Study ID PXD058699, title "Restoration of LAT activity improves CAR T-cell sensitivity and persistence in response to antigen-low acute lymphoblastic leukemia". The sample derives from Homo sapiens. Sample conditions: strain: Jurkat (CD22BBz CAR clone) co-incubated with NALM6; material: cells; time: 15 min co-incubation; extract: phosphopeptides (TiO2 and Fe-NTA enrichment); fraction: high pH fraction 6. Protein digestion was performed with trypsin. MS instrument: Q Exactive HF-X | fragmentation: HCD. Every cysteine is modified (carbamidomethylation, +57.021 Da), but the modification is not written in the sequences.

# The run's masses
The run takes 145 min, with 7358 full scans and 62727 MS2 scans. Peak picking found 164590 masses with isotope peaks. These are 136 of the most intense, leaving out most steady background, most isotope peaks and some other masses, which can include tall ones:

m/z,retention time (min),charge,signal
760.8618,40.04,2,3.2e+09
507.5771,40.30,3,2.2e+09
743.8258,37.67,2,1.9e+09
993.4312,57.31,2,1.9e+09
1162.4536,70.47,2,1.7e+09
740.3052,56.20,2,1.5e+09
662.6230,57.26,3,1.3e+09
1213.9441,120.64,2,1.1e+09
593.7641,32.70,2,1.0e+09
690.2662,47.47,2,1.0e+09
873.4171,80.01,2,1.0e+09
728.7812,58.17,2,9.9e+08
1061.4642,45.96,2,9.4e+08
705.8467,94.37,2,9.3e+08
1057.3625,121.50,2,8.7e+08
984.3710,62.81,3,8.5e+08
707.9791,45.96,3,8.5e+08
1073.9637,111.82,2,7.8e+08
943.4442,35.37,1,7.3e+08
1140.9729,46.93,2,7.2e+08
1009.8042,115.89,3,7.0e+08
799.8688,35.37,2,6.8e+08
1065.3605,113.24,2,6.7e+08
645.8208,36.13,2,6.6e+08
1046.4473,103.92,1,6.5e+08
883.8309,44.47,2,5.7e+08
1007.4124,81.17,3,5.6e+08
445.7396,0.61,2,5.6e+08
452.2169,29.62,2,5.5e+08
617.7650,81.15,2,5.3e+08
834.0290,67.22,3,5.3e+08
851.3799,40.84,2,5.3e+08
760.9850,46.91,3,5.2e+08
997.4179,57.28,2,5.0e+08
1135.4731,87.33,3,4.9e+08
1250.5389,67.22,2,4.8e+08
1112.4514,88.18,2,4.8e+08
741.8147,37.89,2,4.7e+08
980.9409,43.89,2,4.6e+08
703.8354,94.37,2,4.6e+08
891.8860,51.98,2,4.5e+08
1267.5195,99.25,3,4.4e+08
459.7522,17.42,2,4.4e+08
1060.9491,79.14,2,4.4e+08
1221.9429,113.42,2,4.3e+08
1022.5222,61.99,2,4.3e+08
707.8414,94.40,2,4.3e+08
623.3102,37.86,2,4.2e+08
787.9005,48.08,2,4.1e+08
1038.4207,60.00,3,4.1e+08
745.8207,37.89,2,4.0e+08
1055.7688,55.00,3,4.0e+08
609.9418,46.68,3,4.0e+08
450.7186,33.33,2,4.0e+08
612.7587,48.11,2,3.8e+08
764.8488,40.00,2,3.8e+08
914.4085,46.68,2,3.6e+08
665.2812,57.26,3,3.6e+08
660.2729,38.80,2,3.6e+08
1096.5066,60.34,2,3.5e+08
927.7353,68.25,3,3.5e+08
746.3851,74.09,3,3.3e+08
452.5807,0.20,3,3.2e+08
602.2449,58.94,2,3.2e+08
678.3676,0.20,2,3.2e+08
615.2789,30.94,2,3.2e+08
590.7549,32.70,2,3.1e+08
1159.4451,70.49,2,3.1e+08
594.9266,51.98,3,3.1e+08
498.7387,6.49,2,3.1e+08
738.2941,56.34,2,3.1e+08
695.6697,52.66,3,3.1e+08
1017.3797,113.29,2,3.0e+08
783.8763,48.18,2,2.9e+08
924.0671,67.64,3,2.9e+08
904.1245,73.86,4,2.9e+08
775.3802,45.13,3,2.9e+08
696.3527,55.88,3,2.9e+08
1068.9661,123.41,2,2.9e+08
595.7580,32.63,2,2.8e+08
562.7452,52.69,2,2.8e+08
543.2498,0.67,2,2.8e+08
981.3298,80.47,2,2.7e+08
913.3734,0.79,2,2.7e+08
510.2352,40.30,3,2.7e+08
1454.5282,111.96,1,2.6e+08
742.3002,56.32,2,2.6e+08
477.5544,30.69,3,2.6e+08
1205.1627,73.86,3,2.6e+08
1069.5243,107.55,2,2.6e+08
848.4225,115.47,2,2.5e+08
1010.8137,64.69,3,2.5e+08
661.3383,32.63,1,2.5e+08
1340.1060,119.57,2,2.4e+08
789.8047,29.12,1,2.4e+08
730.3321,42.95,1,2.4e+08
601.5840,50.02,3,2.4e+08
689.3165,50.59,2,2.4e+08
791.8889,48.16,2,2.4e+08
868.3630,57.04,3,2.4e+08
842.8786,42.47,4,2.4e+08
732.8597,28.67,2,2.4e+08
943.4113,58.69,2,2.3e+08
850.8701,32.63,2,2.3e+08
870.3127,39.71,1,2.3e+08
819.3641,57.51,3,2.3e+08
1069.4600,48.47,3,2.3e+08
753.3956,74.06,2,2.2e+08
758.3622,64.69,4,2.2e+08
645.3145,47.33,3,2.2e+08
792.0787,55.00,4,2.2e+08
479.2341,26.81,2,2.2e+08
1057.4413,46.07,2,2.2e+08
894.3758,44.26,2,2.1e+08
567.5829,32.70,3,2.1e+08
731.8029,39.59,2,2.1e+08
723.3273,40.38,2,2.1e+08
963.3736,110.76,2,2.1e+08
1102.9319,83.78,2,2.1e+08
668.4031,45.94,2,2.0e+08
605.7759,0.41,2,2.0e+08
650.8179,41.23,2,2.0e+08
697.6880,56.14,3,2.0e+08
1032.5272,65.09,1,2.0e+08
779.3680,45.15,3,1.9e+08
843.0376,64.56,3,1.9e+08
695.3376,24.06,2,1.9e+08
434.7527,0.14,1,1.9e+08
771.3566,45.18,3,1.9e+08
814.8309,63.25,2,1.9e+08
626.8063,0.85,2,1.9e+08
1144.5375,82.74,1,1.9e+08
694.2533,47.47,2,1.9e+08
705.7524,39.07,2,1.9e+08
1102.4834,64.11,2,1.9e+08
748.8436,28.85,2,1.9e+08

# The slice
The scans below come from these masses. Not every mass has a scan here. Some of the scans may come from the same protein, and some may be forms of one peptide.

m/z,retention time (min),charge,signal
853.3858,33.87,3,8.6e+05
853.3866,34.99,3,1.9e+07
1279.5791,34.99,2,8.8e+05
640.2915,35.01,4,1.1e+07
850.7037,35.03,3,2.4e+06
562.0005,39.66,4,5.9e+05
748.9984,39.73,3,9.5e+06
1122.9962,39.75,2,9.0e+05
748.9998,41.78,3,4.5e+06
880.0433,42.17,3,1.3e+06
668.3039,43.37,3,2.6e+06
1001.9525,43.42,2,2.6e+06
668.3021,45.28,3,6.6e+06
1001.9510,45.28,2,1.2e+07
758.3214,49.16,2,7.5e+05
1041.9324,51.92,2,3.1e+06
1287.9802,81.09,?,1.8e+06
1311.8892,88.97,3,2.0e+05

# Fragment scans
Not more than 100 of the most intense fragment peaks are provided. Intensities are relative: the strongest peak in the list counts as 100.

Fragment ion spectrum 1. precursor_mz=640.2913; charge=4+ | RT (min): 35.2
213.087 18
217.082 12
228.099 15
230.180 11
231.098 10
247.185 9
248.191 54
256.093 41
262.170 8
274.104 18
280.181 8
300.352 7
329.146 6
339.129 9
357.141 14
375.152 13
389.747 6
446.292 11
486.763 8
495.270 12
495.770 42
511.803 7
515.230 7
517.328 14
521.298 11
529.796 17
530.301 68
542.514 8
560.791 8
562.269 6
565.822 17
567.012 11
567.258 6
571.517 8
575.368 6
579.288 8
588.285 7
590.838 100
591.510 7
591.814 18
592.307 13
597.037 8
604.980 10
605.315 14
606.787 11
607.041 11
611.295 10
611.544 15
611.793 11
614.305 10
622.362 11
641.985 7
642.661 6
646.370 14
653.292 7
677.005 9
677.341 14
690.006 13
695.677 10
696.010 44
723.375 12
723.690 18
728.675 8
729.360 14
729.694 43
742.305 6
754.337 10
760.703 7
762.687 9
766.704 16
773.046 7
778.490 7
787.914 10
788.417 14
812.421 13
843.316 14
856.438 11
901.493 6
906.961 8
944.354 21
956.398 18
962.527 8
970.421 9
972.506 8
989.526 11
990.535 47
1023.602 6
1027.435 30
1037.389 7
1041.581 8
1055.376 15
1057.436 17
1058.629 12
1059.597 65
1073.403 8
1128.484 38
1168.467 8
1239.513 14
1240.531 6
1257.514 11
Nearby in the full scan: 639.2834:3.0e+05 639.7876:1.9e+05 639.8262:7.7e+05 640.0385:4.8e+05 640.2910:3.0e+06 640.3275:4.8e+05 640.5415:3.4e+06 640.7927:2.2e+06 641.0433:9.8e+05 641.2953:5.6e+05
First choice: GSETGSETHESDLAPS(+79.97)DK(+4.03)EAPTPK(+4.03)
Probability correct: 0.99
Peak annotations:
* 230.180 = y2-H2O
* 248.191 = y2
* 256.093 = b3-H2O
* 274.104 = b3
* 357.141 = b4-H2O
* 375.152 = b4
* 389.747 = y7++
* 446.292 = y4
* 517.328 = y5
* 530.301 = y10-H3PO4++
* 565.822 = y11-H3PO4++
* 579.288 = y10++
* 622.362 = y12-H3PO4++
* 646.370 = y6
* 728.675 = y20+++
* 778.490 = y7
* 787.914 = y15-H3PO4++
* 788.417 = y15-H3PO4++ iso1
* 856.438 = y16-H3PO4++
* 906.961 = y17-H3PO4++
* 1059.597 = y10-H3PO4

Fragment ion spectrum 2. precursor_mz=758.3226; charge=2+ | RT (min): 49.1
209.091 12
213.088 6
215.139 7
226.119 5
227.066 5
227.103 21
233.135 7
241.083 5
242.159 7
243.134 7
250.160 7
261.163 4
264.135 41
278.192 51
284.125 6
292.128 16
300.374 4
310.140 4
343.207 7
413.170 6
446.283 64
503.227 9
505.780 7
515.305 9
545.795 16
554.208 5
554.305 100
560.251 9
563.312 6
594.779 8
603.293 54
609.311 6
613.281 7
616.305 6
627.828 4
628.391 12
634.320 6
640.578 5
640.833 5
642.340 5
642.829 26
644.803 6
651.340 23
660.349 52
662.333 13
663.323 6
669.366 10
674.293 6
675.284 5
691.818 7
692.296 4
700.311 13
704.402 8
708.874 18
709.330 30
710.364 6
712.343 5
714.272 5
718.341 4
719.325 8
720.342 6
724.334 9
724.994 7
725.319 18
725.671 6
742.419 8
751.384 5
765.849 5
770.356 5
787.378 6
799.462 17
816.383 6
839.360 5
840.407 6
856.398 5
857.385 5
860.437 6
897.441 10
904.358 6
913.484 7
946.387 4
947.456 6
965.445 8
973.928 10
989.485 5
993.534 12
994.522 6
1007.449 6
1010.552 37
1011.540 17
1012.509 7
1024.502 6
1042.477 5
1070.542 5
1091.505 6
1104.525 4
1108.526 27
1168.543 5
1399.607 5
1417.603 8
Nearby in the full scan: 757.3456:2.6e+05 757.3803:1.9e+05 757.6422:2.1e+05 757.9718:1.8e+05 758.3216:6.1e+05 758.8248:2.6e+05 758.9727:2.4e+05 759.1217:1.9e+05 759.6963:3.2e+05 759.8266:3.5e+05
First choice: ET(+79.97)PPNGNLS(+79.97)PAPR(+6.02)
Probability correct: 0.99
Peak annotations:
* 213.088 = b2-H3PO4
* 261.163 = y2-NH3
* 278.192 = y2
* 310.140 = b3-H3PO4
* 446.283 = y4
* 505.780 = y10-H3PO4++
* 515.305 = y5-H3PO4
* 554.305 = y11-H3PO4++
* 594.779 = y11-NH3++
* 603.293 = y11++
* 613.281 = y5
* 628.391 = y6-H3PO4
* 692.296 = b7-H3PO4
* 709.330 = precursor-H3PO4++
* 840.407 = y7
* 1010.552 = y10-H3PO4
* 1091.505 = y10-NH3
* 1108.526 = y10

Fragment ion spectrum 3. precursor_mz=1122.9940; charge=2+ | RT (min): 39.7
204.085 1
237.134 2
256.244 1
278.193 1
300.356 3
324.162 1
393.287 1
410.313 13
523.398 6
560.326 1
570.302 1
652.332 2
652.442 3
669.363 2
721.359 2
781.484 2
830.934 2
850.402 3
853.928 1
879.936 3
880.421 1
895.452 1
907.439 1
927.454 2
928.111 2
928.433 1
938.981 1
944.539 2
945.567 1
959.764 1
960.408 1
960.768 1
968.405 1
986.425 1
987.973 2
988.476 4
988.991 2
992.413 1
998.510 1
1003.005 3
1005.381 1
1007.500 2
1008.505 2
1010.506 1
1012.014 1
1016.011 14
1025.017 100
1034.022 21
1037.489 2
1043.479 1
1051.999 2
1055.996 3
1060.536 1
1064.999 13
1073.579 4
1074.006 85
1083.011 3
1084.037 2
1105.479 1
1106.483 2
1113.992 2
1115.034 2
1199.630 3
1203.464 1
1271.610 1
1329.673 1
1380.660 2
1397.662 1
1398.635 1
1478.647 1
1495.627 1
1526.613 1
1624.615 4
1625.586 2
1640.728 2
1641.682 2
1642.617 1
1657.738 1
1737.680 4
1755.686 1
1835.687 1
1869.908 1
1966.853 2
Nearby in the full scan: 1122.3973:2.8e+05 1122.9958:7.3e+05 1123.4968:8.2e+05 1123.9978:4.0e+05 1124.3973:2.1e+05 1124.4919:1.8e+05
First choice: TASETR(+6.02)S(+79.97)EGS(+79.97)EYEEIPK(+4.03)R(+6.02)
Probability correct: 0.85
Also possible: TASET(+79.97)R(+6.02)SEGS(+79.97)EYEEIPK(+4.03)R(+6.02) [0.05]
The doubt is over which residue is modified.
Peak annotations for the leading candidate:
* 393.287 = y3-NH3
* 410.313 = y3
* 523.398 = y4
* 652.332 = b6
* 652.442 = y5
* 721.359 = b7-H3PO4
* 781.484 = y6
* 850.402 = b8-H3PO4
* 879.936 = y14-H3PO4++
* 907.439 = b9-H3PO4
* 944.539 = y7
* 987.973 = y16-H3PO4++
* 988.476 = y16-H3PO4++ iso1
* 1005.381 = b9
* 1073.579 = y8
* 1074.006 = precursor-H3PO4++
* 1113.992 = precursor-H2O++
* 1199.630 = y10-H3PO4
* 1203.464 = b11-H3PO4
* 1624.615 = b14-H3PO4
* 1737.680 = b15-H3PO4
* 1835.687 = b15
* 1966.853 = b17-H3PO4

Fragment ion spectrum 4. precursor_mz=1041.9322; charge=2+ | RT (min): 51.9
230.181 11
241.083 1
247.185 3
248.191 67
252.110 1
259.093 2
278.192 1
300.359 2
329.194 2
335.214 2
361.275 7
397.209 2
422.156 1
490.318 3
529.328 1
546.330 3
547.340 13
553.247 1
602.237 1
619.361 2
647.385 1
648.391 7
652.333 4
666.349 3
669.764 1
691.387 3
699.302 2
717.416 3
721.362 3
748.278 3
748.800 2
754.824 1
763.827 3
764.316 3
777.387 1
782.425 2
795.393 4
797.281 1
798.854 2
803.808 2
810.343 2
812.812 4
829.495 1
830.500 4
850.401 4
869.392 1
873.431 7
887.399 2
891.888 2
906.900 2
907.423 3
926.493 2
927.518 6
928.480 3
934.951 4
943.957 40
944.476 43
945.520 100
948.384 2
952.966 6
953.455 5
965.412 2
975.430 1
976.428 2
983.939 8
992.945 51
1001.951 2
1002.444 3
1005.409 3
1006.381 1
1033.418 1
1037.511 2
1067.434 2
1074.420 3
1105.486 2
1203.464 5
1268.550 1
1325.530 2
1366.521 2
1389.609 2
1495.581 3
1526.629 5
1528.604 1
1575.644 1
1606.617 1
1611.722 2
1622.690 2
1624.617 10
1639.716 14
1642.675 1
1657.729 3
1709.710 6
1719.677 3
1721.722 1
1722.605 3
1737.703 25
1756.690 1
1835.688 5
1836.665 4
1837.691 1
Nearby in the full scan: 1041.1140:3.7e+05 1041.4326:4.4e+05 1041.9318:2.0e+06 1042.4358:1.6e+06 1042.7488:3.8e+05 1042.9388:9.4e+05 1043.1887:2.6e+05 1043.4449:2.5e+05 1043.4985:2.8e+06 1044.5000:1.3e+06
Compared with scan 3, this peptide measures about 162.12 Da lighter. Shared peaks include that scan's b6 and b15. Shifted by that mass: that scan's y3 to 248.191 (y2 here), y4 to 361.275 (y3 here), y5 to 490.318 (y4 here), y6 to 619.361 (y5 here), y7 to 782.425 (y6 here).
First choice: TASETR(+6.02)S(+79.97)EGS(+79.97)EYEEIPK(+4.03)
Probability correct: 0.80
Also possible: T(+79.97)ASETR(+6.02)SEGS(+79.97)EYEEIPK(+4.03) [0.10]
The doubt is over which residue is modified.
Peak annotations for the leading candidate:
* 230.181 = y2-H2O
* 248.191 = y2
* 361.275 = y3
* 422.156 = int. EYE
* 490.318 = y4
* 602.237 = b11-H3PO4++
* 619.361 = y5
* 652.333 = b6
* 721.362 = b7-H3PO4
* 748.278 = b13-H3PO4++
* 782.425 = y6
* 797.281 = b13++
* 798.854 = y13-H3PO4++
* 812.812 = b14-H3PO4++
* 850.401 = b8-H3PO4
* 906.900 = y15-H3PO4++
* 907.423 = b9-H3PO4
* 948.384 = b8
* 992.945 = precursor-H3PO4++
* 1005.409 = b9
* 1033.418 = precursor-NH3++
* 1037.511 = y9-H3PO4
* 1074.420 = b10-H3PO4
* 1203.464 = b11-H3PO4
* 1366.521 = b12-H3PO4
* 1495.581 = b13-H3PO4
* 1575.644 = y12-H2O
* 1624.617 = b14-H3PO4
* 1722.605 = b14
* 1737.703 = b15-H3PO4
* 1835.688 = b15

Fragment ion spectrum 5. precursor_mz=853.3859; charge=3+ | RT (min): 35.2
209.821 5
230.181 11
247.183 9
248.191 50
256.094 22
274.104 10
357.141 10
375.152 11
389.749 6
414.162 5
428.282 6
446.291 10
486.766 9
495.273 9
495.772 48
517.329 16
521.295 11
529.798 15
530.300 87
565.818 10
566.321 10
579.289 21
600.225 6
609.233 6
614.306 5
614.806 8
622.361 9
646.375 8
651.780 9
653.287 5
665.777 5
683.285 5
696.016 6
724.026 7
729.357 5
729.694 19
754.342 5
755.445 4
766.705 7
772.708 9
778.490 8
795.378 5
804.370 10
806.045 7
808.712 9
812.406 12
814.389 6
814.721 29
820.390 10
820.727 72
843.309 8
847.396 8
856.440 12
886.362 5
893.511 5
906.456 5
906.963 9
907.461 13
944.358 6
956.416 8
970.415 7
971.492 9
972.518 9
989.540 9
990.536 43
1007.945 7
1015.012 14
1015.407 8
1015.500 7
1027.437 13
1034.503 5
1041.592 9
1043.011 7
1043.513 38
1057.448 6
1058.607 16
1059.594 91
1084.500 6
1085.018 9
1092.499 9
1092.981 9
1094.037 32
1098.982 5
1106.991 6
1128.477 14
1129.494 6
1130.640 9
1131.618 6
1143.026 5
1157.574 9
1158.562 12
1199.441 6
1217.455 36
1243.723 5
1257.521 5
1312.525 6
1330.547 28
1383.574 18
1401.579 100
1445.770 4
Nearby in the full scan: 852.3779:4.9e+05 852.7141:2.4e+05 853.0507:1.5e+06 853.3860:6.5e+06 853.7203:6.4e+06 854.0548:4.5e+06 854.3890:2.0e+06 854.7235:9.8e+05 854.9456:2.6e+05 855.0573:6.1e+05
The same neutral mass as scan 1, at another charge and at about the same time. The peaks in common include scan 1's b4, y2, y4, y5, y6, y7, y7++ and y10++.
First choice: GSETGSETHESDLAPS(+79.97)DK(+4.03)EAPTPK(+4.03)
Probability correct: 0.99
Peak annotations:
* 230.181 = y2-H2O
* 248.191 = y2
* 256.094 = b3-H2O
* 274.104 = b3
* 357.141 = b4-H2O
* 375.152 = b4
* 389.749 = y7++
* 414.162 = b5-H2O
* 428.282 = y4-H2O
* 446.291 = y4
* 517.329 = y5
* 530.300 = y10-H3PO4++
* 565.818 = y11-H3PO4++
* 566.321 = y11-H3PO4++ iso1
* 579.289 = y10++
* 600.225 = b12-H2O++
* 609.233 = b12++
* 614.806 = y11++
* 622.361 = y12-H3PO4++
* 646.375 = y6
* 665.777 = b13++
* 778.490 = y7
* 820.727 = precursor-H3PO4+++
* 856.440 = y16-H3PO4++
* 886.362 = b9
* 893.511 = y8
* 906.963 = y17-H3PO4++
* 907.461 = y17-H3PO4++ iso1
* 971.492 = y18-H3PO4++
* 1007.945 = b20-H3PO4++
* 1015.012 = y19-H3PO4++
* 1015.407 = b10
* 1043.513 = y20-H3PO4++
* 1059.594 = y10-H3PO4
* 1092.499 = y20++
* 1094.037 = y21-H3PO4++
* 1106.991 = b22-H3PO4++
* 1130.640 = y11-H3PO4
* 1143.026 = y21++
* 1157.574 = y10
* 1158.562 = y22-H3PO4++
* 1199.441 = b12-H2O
* 1217.455 = b12
* 1243.723 = y12-H3PO4
* 1312.525 = b13-H2O
* 1330.547 = b13
* 1383.574 = b14-H2O
* 1401.579 = b14
* 1445.770 = y14-H3PO4

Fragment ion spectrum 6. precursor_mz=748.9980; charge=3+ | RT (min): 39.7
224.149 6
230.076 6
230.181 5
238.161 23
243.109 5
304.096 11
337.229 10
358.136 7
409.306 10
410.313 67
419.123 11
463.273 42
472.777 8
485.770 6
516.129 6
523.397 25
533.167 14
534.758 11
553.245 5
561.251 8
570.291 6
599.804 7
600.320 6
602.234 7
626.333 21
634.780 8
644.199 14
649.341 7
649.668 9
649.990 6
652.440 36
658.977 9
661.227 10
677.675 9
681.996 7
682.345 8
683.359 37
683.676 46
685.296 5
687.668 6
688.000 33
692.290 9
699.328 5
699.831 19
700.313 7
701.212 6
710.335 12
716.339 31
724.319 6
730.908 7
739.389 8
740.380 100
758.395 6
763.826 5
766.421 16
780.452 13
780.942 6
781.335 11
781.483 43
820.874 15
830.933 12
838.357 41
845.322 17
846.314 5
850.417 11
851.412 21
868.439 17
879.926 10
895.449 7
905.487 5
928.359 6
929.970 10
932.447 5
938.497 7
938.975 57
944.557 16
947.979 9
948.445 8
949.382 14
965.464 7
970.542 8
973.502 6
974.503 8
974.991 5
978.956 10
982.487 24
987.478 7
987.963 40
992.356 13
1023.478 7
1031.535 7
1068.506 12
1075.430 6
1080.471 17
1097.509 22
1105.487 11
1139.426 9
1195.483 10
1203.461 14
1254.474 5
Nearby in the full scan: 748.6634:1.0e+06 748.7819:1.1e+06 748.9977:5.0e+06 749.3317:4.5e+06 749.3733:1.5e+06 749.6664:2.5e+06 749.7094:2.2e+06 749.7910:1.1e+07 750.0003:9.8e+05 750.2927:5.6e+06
The same neutral mass as scan 3, in a different charge state and at about the same time. Shared peaks include that scan's y3, y4, y5 and y6.
First choice: TASETR(+6.02)S(+79.97)EGS(+79.97)EYEEIPK(+4.03)R(+6.02)
Probability correct: 0.55
Also possible: TASET(+79.97)R(+6.02)SEGS(+79.97)EYEEIPK(+4.03)R(+6.02) [0.25]; TAS(+79.97)ETR(+6.02)SEGS(+79.97)EYEEIPK(+4.03)R(+6.02) [0.10]
The doubt is over which residue is modified.
Peak annotations for the leading candidate:
* 410.313 = y3
* 472.777 = y7++
* 523.397 = y4
* 600.320 = y10-H3PO4++
* 602.234 = b11-H3PO4++
* 652.440 = y5
* 716.339 = precursor-H3PO4+++
* 781.483 = y6
* 879.926 = y14-H3PO4++
* 987.963 = y16-H3PO4++
* 1023.478 = y17-H3PO4++
* 1203.461 = b11-H3PO4

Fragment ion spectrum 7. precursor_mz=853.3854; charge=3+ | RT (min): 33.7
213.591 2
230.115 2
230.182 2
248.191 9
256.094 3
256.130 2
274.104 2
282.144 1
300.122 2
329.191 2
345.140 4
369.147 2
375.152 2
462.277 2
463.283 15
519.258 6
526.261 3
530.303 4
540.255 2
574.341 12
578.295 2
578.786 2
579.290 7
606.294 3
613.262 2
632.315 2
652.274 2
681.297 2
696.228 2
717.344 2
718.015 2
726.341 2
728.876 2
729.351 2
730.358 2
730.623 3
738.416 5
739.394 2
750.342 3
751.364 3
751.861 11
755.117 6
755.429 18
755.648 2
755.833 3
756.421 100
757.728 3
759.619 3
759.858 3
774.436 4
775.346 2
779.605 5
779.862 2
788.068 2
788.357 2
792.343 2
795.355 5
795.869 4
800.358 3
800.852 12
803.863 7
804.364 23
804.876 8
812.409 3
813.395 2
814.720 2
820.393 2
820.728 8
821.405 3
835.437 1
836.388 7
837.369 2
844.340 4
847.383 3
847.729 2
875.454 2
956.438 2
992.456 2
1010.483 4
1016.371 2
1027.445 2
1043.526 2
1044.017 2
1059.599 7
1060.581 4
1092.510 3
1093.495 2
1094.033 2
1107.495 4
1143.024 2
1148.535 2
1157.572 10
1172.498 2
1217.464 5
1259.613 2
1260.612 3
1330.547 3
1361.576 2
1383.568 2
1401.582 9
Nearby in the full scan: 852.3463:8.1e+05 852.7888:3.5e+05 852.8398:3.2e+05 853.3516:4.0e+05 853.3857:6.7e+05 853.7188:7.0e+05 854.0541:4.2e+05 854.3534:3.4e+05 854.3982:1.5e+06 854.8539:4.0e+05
The same precursor as scan 5. A modification may sit on another residue here, which would move the fragments between the two sites. The peaks in common include scan 5's b12, b13, b14, y2, y10, y10++, y20++ and y21++.
First choice: GSETGSETHESDLAPSDK(+4.03)EAPT(+79.97)PK(+4.03)
Probability correct: 0.90
Peak annotations:
* 230.182 = y2-H2O
* 248.191 = y2
* 256.094 = b3-H2O
* 274.104 = b3
* 375.152 = b4
* 526.261 = y4
* 530.303 = y10-H3PO4++
* 579.290 = y10++
* 606.294 = y11-NH3++
* 726.341 = y6
* 728.876 = y13++
* 820.728 = precursor-H3PO4+++
* 847.383 = precursor-H2O+++
* 1043.526 = y20-H3PO4++
* 1059.599 = y10-H3PO4
* 1092.510 = y20++
* 1094.033 = y21-H3PO4++
* 1143.024 = y21++
* 1157.572 = y10
* 1217.464 = b12
* 1330.547 = b13
* 1383.568 = b14-H2O
* 1401.582 = b14

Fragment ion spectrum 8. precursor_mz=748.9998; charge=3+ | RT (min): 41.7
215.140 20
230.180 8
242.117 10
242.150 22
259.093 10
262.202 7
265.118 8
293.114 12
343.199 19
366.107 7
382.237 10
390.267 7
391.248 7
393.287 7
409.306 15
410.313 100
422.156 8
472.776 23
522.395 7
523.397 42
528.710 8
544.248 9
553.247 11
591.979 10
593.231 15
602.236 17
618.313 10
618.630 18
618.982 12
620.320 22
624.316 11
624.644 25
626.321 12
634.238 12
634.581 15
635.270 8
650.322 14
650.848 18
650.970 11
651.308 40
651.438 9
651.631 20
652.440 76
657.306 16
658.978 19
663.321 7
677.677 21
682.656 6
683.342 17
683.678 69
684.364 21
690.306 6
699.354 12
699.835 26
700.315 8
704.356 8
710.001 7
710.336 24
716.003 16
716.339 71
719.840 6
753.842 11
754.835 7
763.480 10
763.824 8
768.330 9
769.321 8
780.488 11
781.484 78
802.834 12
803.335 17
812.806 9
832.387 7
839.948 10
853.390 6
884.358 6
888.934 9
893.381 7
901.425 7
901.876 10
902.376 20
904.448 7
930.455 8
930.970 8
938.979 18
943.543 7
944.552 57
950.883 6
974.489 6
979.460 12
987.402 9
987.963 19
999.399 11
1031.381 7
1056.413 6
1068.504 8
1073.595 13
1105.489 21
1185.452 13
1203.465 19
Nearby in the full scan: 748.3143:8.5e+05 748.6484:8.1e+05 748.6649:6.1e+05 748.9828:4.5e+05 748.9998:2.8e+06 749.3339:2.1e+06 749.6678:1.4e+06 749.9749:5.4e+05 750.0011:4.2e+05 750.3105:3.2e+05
First choice: TAS(+79.97)ETR(+6.02)S(+79.97)EGSEYEEIPK(+4.03)R(+6.02)
Probability correct: 0.45
Also possible: TAS(+79.97)ETR(+6.02)SEGS(+79.97)EYEEIPK(+4.03)R(+6.02) [0.30]; TAS(+79.97)ET(+79.97)R(+6.02)SEGSEYEEIPK(+4.03)R(+6.02) [0.10]; T(+79.97)ASETR(+6.02)S(+79.97)EGSEYEEIPK(+4.03)R(+6.02) [0.05]
The doubt is over which residue is modified.
Peak annotations for the leading candidate:
* 242.117 = b3-H3PO4
* 262.202 = y4++
* 382.237 = y6-H2O++
* 391.248 = y6++
* 393.287 = y3-NH3
* 410.313 = y3
* 422.156 = int. EYE
* 472.776 = y7++
* 523.397 = y4
* 602.236 = b11-H3PO4++
* 652.440 = y5
* 716.339 = precursor-H3PO4+++
* 763.480 = y6-H2O
* 781.484 = y6
* 812.806 = b14-H3PO4++
* 839.948 = y14-H3PO4++
* 888.934 = y14++
* 944.552 = y7
* 987.402 = b9-H3PO4
* 987.963 = y16-H3PO4++
* 1073.595 = y8
* 1203.465 = b11-H3PO4

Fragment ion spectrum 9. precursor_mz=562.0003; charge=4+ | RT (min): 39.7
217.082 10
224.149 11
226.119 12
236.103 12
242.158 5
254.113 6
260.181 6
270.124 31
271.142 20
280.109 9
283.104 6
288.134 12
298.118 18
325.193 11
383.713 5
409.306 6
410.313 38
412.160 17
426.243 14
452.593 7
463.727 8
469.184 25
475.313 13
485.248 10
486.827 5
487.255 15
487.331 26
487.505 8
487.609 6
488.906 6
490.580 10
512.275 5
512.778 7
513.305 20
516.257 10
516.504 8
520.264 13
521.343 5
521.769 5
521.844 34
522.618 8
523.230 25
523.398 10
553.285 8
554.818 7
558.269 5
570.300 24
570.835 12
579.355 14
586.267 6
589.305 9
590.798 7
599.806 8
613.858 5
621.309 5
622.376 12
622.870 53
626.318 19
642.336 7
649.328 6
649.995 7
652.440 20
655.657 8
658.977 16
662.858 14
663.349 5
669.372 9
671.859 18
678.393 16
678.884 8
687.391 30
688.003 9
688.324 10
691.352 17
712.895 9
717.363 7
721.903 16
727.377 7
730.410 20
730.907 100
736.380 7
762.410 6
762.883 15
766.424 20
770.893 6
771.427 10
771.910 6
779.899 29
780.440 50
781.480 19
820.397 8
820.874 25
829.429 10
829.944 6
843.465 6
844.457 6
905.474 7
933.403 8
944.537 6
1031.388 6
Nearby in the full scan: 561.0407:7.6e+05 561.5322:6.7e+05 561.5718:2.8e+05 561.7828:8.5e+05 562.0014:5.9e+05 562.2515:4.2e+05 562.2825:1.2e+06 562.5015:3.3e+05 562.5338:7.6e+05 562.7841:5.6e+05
First choice: TAS(+79.97)ETR(+6.02)SEGS(+79.97)EYEEIPK(+4.03)R(+6.02)
Probability correct: 0.15
Also possible: T(+79.97)AS(+79.97)ETR(+6.02)SEGSEYEEIPK(+4.03)R(+6.02) [0.15]; TAS(+79.97)ET(+79.97)R(+6.02)SEGSEYEEIPK(+4.03)R(+6.02) [0.10]; TASETR(+6.02)S(+79.97)EGS(+79.97)EYEEIPK(+4.03)R(+6.02) [0.10]; other [0.50]
The doubt is over which residue is modified.
Peak annotations for the leading candidate:
* 410.313 = y3
* 523.398 = y4
* 652.440 = y5
* 781.480 = y6

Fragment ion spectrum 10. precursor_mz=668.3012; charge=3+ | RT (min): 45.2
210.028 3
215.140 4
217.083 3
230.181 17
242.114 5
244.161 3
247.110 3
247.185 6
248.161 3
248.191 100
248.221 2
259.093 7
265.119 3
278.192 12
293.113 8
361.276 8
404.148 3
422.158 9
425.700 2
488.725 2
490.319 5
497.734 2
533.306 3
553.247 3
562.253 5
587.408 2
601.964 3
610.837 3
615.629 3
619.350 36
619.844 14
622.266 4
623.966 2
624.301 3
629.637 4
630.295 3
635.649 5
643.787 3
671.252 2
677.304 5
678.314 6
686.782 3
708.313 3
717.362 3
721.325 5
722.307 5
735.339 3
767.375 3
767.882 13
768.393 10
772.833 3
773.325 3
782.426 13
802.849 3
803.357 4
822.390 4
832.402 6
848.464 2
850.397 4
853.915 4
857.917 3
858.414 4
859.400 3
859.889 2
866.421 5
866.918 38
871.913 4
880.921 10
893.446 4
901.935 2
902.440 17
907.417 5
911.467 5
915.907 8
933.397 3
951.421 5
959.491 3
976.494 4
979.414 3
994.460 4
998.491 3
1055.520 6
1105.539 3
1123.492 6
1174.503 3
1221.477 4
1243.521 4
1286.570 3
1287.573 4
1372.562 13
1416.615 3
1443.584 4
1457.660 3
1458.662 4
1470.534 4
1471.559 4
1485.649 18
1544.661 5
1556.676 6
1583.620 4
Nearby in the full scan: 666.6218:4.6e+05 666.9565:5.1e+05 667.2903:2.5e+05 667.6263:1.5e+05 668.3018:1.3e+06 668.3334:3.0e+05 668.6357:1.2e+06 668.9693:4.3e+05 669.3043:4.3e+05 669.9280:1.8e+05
First choice: TAS(+79.97)ETR(+6.02)SEGSEYEEIPK(+4.03)
Probability correct: 0.98
Peak annotations:
* 217.083 = int. SE
* 230.181 = y2-H2O
* 242.114 = b3-H3PO4
* 248.191 = y2
* 259.093 = int. EE
* 265.119 = int. EY-CO
* 293.113 = int. EY
* 361.276 = y3
* 404.148 = int. EYE-H2O
* 422.158 = int. EYE
* 425.700 = b8-H3PO4++
* 490.319 = y4
* 497.734 = b10-H3PO4++
* 562.253 = b11-H3PO4++
* 619.350 = y5
* 635.649 = precursor-H3PO4+++
* 643.787 = b12-H3PO4++
* 708.313 = b13-H3PO4++
* 717.362 = y12++
* 767.882 = y13++
* 772.833 = b14-H3PO4++
* 782.426 = y6
* 832.402 = y14++
* 850.397 = b8-H3PO4
* 866.918 = y15-H3PO4++
* 893.446 = y7-H2O
* 902.440 = y16-H3PO4++
* 907.417 = b9-H3PO4
* 911.467 = y7
* 915.907 = y15++
* 951.421 = y16++
* 994.460 = b10-H3PO4
* 998.491 = y8
* 1055.520 = y9
* 1123.492 = b11-H3PO4
* 1221.477 = b11
* 1286.570 = b12-H3PO4
* 1544.661 = b14-H3PO4

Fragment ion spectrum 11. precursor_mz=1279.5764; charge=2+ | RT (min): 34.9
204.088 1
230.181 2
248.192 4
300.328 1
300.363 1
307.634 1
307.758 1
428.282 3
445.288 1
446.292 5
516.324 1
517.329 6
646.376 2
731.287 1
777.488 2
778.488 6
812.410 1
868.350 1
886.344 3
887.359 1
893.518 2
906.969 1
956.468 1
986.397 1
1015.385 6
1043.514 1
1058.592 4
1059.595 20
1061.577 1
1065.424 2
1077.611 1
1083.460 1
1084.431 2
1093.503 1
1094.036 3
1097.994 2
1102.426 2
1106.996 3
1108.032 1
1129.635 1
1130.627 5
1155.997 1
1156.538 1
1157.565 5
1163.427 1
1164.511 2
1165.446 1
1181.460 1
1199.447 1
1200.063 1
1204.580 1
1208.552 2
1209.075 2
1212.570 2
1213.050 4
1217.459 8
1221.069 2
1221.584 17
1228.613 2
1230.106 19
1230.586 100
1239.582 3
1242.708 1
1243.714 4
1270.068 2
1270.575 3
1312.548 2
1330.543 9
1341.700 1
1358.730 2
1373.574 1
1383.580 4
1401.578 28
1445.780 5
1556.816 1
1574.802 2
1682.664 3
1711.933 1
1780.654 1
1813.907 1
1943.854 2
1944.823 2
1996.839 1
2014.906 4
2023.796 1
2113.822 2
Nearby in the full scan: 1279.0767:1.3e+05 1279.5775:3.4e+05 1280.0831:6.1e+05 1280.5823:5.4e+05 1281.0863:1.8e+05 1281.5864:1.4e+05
Same neutral mass as scan 1, at another charge and at about the same time. Shared peaks include that scan's y2, y4, y5, y6 and y7.
First choice: GSETGSETHESDLAPS(+79.97)DK(+4.03)EAPTPK(+4.03)
Probability correct: 0.99
Peak annotations:
* 230.181 = y2-H2O
* 248.192 = y2
* 428.282 = y4-H2O
* 446.292 = y4
* 517.329 = y5
* 646.376 = y6
* 731.287 = b8-H2O
* 778.488 = y7
* 868.350 = b9-H2O
* 886.344 = b9
* 893.518 = y8
* 906.969 = y17-H3PO4++
* 1015.385 = b10
* 1043.514 = y20-H3PO4++
* 1059.595 = y10-H3PO4
* 1084.431 = b11-H2O
* 1094.036 = y21-H3PO4++
* 1102.426 = b11
* 1106.996 = b22-H3PO4++
* 1130.627 = y11-H3PO4
* 1155.997 = b22++
* 1157.565 = y10
* 1199.447 = b12-H2O
* 1217.459 = b12
* 1228.613 = y11
* 1230.586 = precursor-H3PO4++
* 1243.714 = y12-H3PO4
* 1270.575 = precursor-H2O++
* 1312.548 = b13-H2O
* 1330.543 = b13
* 1341.700 = y12
* 1358.730 = y13-H3PO4
* 1383.580 = b14-H2O
* 1401.578 = b14
* 1445.780 = y14-H3PO4
* 1574.802 = y15-H3PO4
* 1682.664 = b17-H3PO4
* 1780.654 = b17
* 1943.854 = b19-H3PO4
* 2014.906 = b20-H3PO4
* 2023.796 = b19-H2O

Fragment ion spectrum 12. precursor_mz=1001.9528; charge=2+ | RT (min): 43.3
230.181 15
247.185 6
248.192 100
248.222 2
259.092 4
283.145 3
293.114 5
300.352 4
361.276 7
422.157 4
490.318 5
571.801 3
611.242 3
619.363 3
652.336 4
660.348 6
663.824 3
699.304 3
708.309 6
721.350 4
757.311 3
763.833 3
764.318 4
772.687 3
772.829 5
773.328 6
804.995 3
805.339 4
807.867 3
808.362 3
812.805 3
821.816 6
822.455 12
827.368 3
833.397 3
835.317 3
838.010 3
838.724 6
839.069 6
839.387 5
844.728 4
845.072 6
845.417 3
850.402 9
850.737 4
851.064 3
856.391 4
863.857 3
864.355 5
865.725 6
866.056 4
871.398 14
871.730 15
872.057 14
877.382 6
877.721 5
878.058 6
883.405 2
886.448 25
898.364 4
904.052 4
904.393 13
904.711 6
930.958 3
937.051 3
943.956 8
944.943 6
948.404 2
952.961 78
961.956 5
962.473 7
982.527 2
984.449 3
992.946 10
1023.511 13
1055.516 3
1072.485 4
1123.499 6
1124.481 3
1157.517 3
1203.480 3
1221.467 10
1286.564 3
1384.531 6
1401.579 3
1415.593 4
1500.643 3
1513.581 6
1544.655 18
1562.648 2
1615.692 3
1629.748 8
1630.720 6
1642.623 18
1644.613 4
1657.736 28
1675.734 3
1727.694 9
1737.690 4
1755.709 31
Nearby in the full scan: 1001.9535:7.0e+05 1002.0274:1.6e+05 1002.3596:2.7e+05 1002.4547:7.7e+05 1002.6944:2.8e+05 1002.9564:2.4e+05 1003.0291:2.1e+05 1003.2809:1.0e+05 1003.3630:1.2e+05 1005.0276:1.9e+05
Same neutral mass as scan 10, in a different charge state, but 2 min earlier. A modification may sit on another residue here, which would move the fragments between the two sites. The peaks in common include that scan's b11, y2, y3, y4, y5 and y9.
First choice: TASETR(+6.02)S(+79.97)EGSEYEEIPK(+4.03)
Probability correct: 0.95
Peak annotations:
* 230.181 = y2-H2O
* 248.192 = y2
* 259.092 = int. EE
* 293.114 = int. EY
* 361.276 = y3
* 422.157 = int. EYE
* 490.318 = y4
* 611.242 = b11++
* 619.363 = y5
* 652.336 = b6
* 708.309 = b13-H3PO4++
* 721.350 = b7-H3PO4
* 772.829 = b14-H3PO4++
* 773.328 = b14-H3PO4++ iso1
* 807.867 = y13++
* 808.362 = y13++ iso1
* 812.805 = b14-H2O++
* 821.816 = b14++
* 850.402 = b8-H3PO4
* 952.961 = precursor-H3PO4++
* 992.946 = precursor-H2O++
* 1055.516 = y9
* 1123.499 = b11-H3PO4
* 1203.480 = b11-H2O
* 1221.467 = b11
* 1286.564 = b12-H3PO4
* 1384.531 = b12
* 1415.593 = b13-H3PO4
* 1513.581 = b13
* 1544.655 = b14-H3PO4
* 1642.623 = b14
* 1657.736 = b15-H3PO4
* 1737.690 = b15-H2O
* 1755.709 = b15

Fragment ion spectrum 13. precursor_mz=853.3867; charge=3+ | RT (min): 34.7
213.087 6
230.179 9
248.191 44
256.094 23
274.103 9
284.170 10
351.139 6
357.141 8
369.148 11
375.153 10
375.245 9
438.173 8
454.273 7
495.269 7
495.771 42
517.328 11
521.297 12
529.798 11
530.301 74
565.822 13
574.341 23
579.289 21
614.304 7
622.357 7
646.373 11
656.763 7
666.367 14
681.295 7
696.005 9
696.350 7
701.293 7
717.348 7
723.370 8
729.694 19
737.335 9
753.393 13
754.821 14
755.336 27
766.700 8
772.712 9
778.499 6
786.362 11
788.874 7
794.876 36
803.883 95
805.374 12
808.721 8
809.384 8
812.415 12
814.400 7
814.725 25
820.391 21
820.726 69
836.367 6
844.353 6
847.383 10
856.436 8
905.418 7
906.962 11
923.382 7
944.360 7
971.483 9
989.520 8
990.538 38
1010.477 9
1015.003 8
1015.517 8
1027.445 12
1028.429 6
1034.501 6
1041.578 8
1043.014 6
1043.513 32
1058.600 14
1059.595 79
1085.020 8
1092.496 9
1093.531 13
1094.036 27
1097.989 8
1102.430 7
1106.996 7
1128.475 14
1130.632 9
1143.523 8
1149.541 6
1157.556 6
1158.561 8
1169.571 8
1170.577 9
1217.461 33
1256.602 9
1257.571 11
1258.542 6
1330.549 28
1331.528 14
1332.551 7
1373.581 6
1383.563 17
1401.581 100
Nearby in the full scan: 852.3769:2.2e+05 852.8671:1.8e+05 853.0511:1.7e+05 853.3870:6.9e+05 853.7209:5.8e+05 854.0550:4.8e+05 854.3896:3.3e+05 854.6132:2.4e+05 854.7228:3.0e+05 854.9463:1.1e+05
The same neutral mass as scan 11, at another charge and at about the same time. Recurring here: that scan's b12, b13, b14, y2, y5, y6, y7 and y10.
First choice: GSETGSETHESDLAPS(+79.97)DK(+4.03)EAPTPK(+4.03)
Probability correct: 0.99
Peak annotations:
* 230.179 = y2-H2O
* 248.191 = y2
* 256.094 = b3-H2O
* 274.103 = b3
* 357.141 = b4-H2O
* 375.153 = b4
* 517.328 = y5
* 530.301 = y10-H3PO4++
* 565.822 = y11-H3PO4++
* 579.289 = y10++
* 622.357 = y12-H3PO4++
* 646.373 = y6
* 656.763 = b13-H2O++
* 701.293 = b14++
* 778.499 = y7
* 820.726 = precursor-H3PO4+++
* 847.383 = precursor-H2O+++
* 856.436 = y16-H3PO4++
* 905.418 = y16++
* 906.962 = y17-H3PO4++
* 971.483 = y18-H3PO4++
* 1015.003 = y19-H3PO4++
* 1043.513 = y20-H3PO4++
* 1059.595 = y10-H3PO4
* 1092.496 = y20++
* 1094.036 = y21-H3PO4++
* 1102.430 = b11
* 1106.996 = b22-H3PO4++
* 1130.632 = y11-H3PO4
* 1157.556 = y10
* 1158.561 = y22-H3PO4++
* 1217.461 = b12
* 1330.549 = b13
* 1373.581 = a14
* 1383.563 = b14-H2O
* 1401.581 = b14

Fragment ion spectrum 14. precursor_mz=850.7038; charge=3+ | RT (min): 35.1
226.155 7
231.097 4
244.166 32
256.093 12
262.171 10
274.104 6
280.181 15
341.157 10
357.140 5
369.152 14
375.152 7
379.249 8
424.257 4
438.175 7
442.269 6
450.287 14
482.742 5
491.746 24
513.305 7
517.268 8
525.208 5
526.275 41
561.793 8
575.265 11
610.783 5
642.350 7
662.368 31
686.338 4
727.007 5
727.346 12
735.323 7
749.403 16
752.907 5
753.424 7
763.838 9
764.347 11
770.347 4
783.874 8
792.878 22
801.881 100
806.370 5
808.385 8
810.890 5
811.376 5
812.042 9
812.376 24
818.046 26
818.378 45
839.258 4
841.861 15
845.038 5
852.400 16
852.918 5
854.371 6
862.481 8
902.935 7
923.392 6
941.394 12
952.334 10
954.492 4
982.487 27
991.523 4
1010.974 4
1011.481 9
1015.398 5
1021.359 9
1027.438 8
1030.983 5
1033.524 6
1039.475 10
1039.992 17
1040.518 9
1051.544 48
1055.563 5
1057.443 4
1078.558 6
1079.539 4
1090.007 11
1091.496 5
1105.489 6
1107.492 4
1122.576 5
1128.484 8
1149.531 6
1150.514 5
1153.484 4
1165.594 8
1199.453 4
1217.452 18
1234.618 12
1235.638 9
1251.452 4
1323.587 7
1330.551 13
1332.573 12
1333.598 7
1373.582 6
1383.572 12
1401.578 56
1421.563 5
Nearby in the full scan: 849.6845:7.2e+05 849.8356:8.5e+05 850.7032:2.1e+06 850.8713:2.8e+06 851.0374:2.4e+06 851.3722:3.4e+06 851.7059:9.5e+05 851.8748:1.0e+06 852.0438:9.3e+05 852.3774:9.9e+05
Compared with scan 7, the neutral mass is about 8.04 Da lighter. Shared peaks include scan 7's b3, b4, b12, b13 and b14. Moved by the same mass, divided by the ion's charge: that scan's y10 to 1149.531, y10++ to 575.265.
First choice: GSETGSETHESDLAPS(+79.97)DKEAPTPK
Probability correct: 0.99
Peak annotations:
* 226.155 = y2-H2O
* 244.166 = y2
* 256.093 = b3-H2O
* 274.104 = b3
* 357.140 = b4-H2O
* 375.152 = b4
* 424.257 = y4-H2O
* 442.269 = y4
* 513.305 = y5
* 526.275 = y10-H3PO4++
* 561.793 = y11-H3PO4++
* 575.265 = y10++
* 610.783 = y11++
* 642.350 = y6
* 753.424 = y7-NH3
* 818.046 = precursor-H3PO4+++
* 818.378 = precursor-H3PO4+++ iso1
* 902.935 = y17-H3PO4++
* 954.492 = y9-H3PO4
* 1010.974 = y19-H3PO4++
* 1011.481 = y19-H3PO4++ iso1
* 1015.398 = b10
* 1051.544 = y10-H3PO4
* 1090.007 = y21-H3PO4++
* 1122.576 = y11-H3PO4
* 1149.531 = y10
* 1199.453 = b12-H2O
* 1217.452 = b12
* 1330.551 = b13
* 1373.582 = a14
* 1383.572 = b14-H2O
* 1401.578 = b14

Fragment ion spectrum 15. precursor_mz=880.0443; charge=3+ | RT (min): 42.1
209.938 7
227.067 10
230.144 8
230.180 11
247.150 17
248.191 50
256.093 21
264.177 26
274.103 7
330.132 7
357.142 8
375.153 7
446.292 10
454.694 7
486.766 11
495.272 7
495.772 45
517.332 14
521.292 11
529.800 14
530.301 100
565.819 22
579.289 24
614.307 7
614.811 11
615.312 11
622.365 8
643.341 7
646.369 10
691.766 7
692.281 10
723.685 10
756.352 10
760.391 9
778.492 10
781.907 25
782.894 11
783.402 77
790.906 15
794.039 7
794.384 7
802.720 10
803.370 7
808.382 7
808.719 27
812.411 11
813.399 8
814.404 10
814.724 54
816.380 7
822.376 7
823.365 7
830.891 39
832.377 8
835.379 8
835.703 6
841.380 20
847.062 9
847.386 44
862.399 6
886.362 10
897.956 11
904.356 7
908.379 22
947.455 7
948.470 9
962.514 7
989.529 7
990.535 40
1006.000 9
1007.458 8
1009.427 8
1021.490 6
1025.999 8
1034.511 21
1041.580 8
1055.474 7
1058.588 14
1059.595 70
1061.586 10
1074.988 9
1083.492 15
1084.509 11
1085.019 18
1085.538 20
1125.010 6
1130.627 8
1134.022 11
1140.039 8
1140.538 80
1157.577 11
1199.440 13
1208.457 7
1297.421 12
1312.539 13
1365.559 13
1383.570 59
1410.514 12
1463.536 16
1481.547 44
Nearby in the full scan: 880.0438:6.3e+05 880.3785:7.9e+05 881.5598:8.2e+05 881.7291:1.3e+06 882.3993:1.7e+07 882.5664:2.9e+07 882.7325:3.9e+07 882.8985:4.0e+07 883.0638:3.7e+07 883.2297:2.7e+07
Against scan 13, this peptide measures about 79.97 Da heavier. Recurring here: scan 13's b3, b4, y2, y5, y6, y7, y10 and y10++. Shifted by that mass: that scan's b12 to 1297.421, b13 to 1410.514, b14 to 1481.547.
First choice: GSETGSETHES(+79.97)DLAPS(+79.97)DK(+4.03)EAPTPK(+4.03)
Probability correct: 0.65
Also possible: GSETGS(+79.97)ETHESDLAPS(+79.97)DK(+4.03)EAPTPK(+4.03) [0.15]; GSETGSET(+79.97)HESDLAPS(+79.97)DK(+4.03)EAPTPK(+4.03) [0.10]
The doubt is over which residue is modified.
Peak annotations for the leading candidate:
* 230.180 = y2-H2O
* 248.191 = y2
* 256.093 = b3-H2O
* 274.103 = b3
* 357.142 = b4-H2O
* 375.153 = b4
* 446.292 = y4
* 517.332 = y5
* 530.301 = y10-H3PO4++
* 565.819 = y11-H3PO4++
* 579.289 = y10++
* 614.811 = y11++
* 615.312 = y11++ iso1
* 622.365 = y12-H3PO4++
* 646.369 = y6
* 692.281 = b14-H3PO4++
* 778.492 = y7
* 803.370 = y14-H2O++
* 847.386 = precursor-H3PO4+++
* 886.362 = b9
* 1059.595 = y10-H3PO4
* 1083.492 = y20-H3PO4++
* 1130.627 = y11-H3PO4
* 1134.022 = y21-H3PO4++
* 1140.538 = y10-NH3
* 1157.577 = y10
* 1199.440 = b12-H3PO4
* 1297.421 = b12
* 1312.539 = b13-H3PO4
* 1383.570 = b14-H3PO4
* 1410.514 = b13
* 1463.536 = b14-H2O
* 1481.547 = b14

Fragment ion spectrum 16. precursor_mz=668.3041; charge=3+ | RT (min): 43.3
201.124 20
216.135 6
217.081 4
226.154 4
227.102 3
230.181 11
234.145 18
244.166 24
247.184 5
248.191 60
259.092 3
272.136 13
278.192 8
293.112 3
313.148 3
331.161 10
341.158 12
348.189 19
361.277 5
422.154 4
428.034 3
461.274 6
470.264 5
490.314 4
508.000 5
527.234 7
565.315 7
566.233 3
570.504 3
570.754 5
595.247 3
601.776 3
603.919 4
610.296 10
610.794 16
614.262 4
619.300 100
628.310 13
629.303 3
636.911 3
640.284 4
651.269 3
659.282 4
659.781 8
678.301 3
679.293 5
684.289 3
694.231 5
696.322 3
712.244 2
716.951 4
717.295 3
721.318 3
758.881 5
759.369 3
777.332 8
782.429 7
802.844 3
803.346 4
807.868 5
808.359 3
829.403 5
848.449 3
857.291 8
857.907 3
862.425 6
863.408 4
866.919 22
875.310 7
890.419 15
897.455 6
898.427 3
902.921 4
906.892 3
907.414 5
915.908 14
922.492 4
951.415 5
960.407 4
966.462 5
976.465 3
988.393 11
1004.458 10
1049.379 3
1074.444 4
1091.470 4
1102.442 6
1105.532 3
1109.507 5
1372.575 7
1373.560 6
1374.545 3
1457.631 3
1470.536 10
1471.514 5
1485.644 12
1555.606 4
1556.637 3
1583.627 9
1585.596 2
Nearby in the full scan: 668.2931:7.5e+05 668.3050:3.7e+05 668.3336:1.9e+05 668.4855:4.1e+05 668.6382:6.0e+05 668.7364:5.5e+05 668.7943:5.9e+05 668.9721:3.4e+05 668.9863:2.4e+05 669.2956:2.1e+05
Same neutral mass as scan 12, at another charge and at about the same time. Shared peaks include scan 12's y2, y3, y4 and y13++.
First choice: TASETR(+6.02)S(+79.97)EGSEYEEIPK(+4.03)
Probability correct: 0.50
Also possible: TASETR(+6.02)SEGS(+79.97)EYEEIPK(+4.03) [0.35]; TASET(+79.97)R(+6.02)SEGSEYEEIPK(+4.03) [0.10]
The doubt is over which residue is modified.
Peak annotations for the leading candidate:
* 230.181 = y2-H2O
* 248.191 = y2
* 361.277 = y3
* 490.314 = y4
* 758.881 = y13-H3PO4++
* 782.429 = y6
* 807.868 = y13++
* 866.919 = y15-H3PO4++
* 906.892 = y15-H2O++
* 907.414 = b9-H3PO4
* 915.908 = y15++
* 951.415 = y16++

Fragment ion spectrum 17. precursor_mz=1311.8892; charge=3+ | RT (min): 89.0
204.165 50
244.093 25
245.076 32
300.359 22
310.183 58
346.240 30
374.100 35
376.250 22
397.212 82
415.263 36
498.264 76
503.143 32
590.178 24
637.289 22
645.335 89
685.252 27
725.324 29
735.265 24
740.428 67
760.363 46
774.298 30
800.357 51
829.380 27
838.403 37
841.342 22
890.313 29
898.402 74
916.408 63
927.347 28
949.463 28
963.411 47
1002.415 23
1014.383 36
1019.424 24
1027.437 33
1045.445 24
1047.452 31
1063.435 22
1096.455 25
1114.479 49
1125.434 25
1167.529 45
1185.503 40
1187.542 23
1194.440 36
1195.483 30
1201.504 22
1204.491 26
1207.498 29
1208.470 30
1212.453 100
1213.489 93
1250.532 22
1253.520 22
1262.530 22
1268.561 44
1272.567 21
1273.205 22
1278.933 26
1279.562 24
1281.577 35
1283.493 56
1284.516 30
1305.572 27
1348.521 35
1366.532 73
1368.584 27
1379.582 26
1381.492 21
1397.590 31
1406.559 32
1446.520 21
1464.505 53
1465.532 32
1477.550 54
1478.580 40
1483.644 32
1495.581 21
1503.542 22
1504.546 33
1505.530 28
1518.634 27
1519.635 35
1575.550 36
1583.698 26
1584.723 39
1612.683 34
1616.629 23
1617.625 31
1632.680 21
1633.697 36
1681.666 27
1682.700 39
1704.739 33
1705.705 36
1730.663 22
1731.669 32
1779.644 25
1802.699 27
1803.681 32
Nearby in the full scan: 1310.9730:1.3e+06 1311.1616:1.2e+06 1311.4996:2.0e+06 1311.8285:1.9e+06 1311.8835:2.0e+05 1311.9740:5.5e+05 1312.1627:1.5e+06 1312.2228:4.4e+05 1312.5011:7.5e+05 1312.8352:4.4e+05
First choice: AAAK(+4.03)S(+79.97)PDLSNQNSDQANEEWETASESSDFTS(+79.97)ER(+6.02)R(+6.02)
Probability correct: 0.20
Also possible: AAAK(+4.03)S(+79.97)PDLSNQNSDQANEEWETASESS(+79.97)DFTSER(+6.02)R(+6.02) [0.15]; AAAK(+4.03)S(+79.97)PDLSNQNSDQANEEWETASES(+79.97)SDFTSER(+6.02)R(+6.02) [0.15]; AAAK(+4.03)S(+79.97)PDLSNQNSDQANEEWETAS(+79.97)ESSDFTSER(+6.02)R(+6.02) [0.15]; other [0.35]
The doubt is over which residue is modified.
Peak annotations for the leading candidate:
* 346.240 = b4
* 415.263 = b5-H3PO4
* 725.324 = b7
* 740.428 = b8-H3PO4
* 838.403 = b8
* 963.411 = b18++
* 1019.424 = b19-NH3++
* 1167.529 = b11
* 1185.503 = b21++
* 1262.530 = b23-H2O++
* 1281.577 = b12
* 1305.572 = y10
* 1368.584 = b13
* 1379.582 = b25++
* 1483.644 = b14
* 1682.700 = b16
* 1731.669 = b31++

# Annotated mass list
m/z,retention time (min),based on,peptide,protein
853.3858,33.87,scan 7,GSETGSETHESDLAPSDK(+4.03)EAPT(+79.97)PK(+4.03),PRRC2A
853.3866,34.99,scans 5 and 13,GSETGSETHESDLAPS(+79.97)DK(+4.03)EAPTPK(+4.03),PRRC2A
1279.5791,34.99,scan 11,GSETGSETHESDLAPS(+79.97)DK(+4.03)EAPTPK(+4.03),PRRC2A
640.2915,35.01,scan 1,GSETGSETHESDLAPS(+79.97)DK(+4.03)EAPTPK(+4.03),PRRC2A
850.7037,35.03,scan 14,GSETGSETHESDLAPS(+79.97)DKEAPTPK,PRRC2A
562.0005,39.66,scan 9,TAS(+79.97)ETR(+6.02)SEGS(+79.97)EYEEIPK(+4.03)R(+6.02) (only a guess),"PRRC2A, if the peptide is right"
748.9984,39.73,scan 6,TASETR(+6.02)S(+79.97)EGS(+79.97)EYEEIPK(+4.03)R(+6.02) (site uncertain),PRRC2A
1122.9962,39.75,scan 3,TASETR(+6.02)S(+79.97)EGS(+79.97)EYEEIPK(+4.03)R(+6.02) (site uncertain),PRRC2A
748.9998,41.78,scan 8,TAS(+79.97)ETR(+6.02)S(+79.97)EGSEYEEIPK(+4.03)R(+6.02) (site uncertain),PRRC2A
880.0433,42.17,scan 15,GSETGSETHES(+79.97)DLAPS(+79.97)DK(+4.03)EAPTPK(+4.03) (site uncertain),PRRC2A
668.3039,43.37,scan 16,TASETR(+6.02)S(+79.97)EGSEYEEIPK(+4.03) (site uncertain),PRRC2A
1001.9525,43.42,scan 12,TASETR(+6.02)S(+79.97)EGSEYEEIPK(+4.03),PRRC2A
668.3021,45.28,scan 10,TAS(+79.97)ETR(+6.02)SEGSEYEEIPK(+4.03),PRRC2A
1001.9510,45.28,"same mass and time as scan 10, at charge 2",TAS(+79.97)ETR(+6.02)SEGSEYEEIPK(+4.03),PRRC2A
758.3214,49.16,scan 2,ET(+79.97)PPNGNLS(+79.97)PAPR(+6.02),PRRC2A
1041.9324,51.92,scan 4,TASETR(+6.02)S(+79.97)EGS(+79.97)EYEEIPK(+4.03) (site uncertain),PRRC2A
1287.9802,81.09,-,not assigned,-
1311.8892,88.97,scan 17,AAAK(+4.03)S(+79.97)PDLSNQNSDQANEEWETASESSDFTS(+79.97)ER(+6.02)R(+6.02) (only a guess),"PRRC2A, if the peptide is right"

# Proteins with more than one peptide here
- Scans 1, 2, 3, 4, 5, 6, 7, 8, 10, 11, 12, 13, 14, 15 and 16: 4 peptides of Protein PRRC2A (PRRC2A, P48634). These scans cover residues 996-1008, 1083-1100 and 1105-1128 of its 2157 residues. Scans 9 and 17 may belong here too.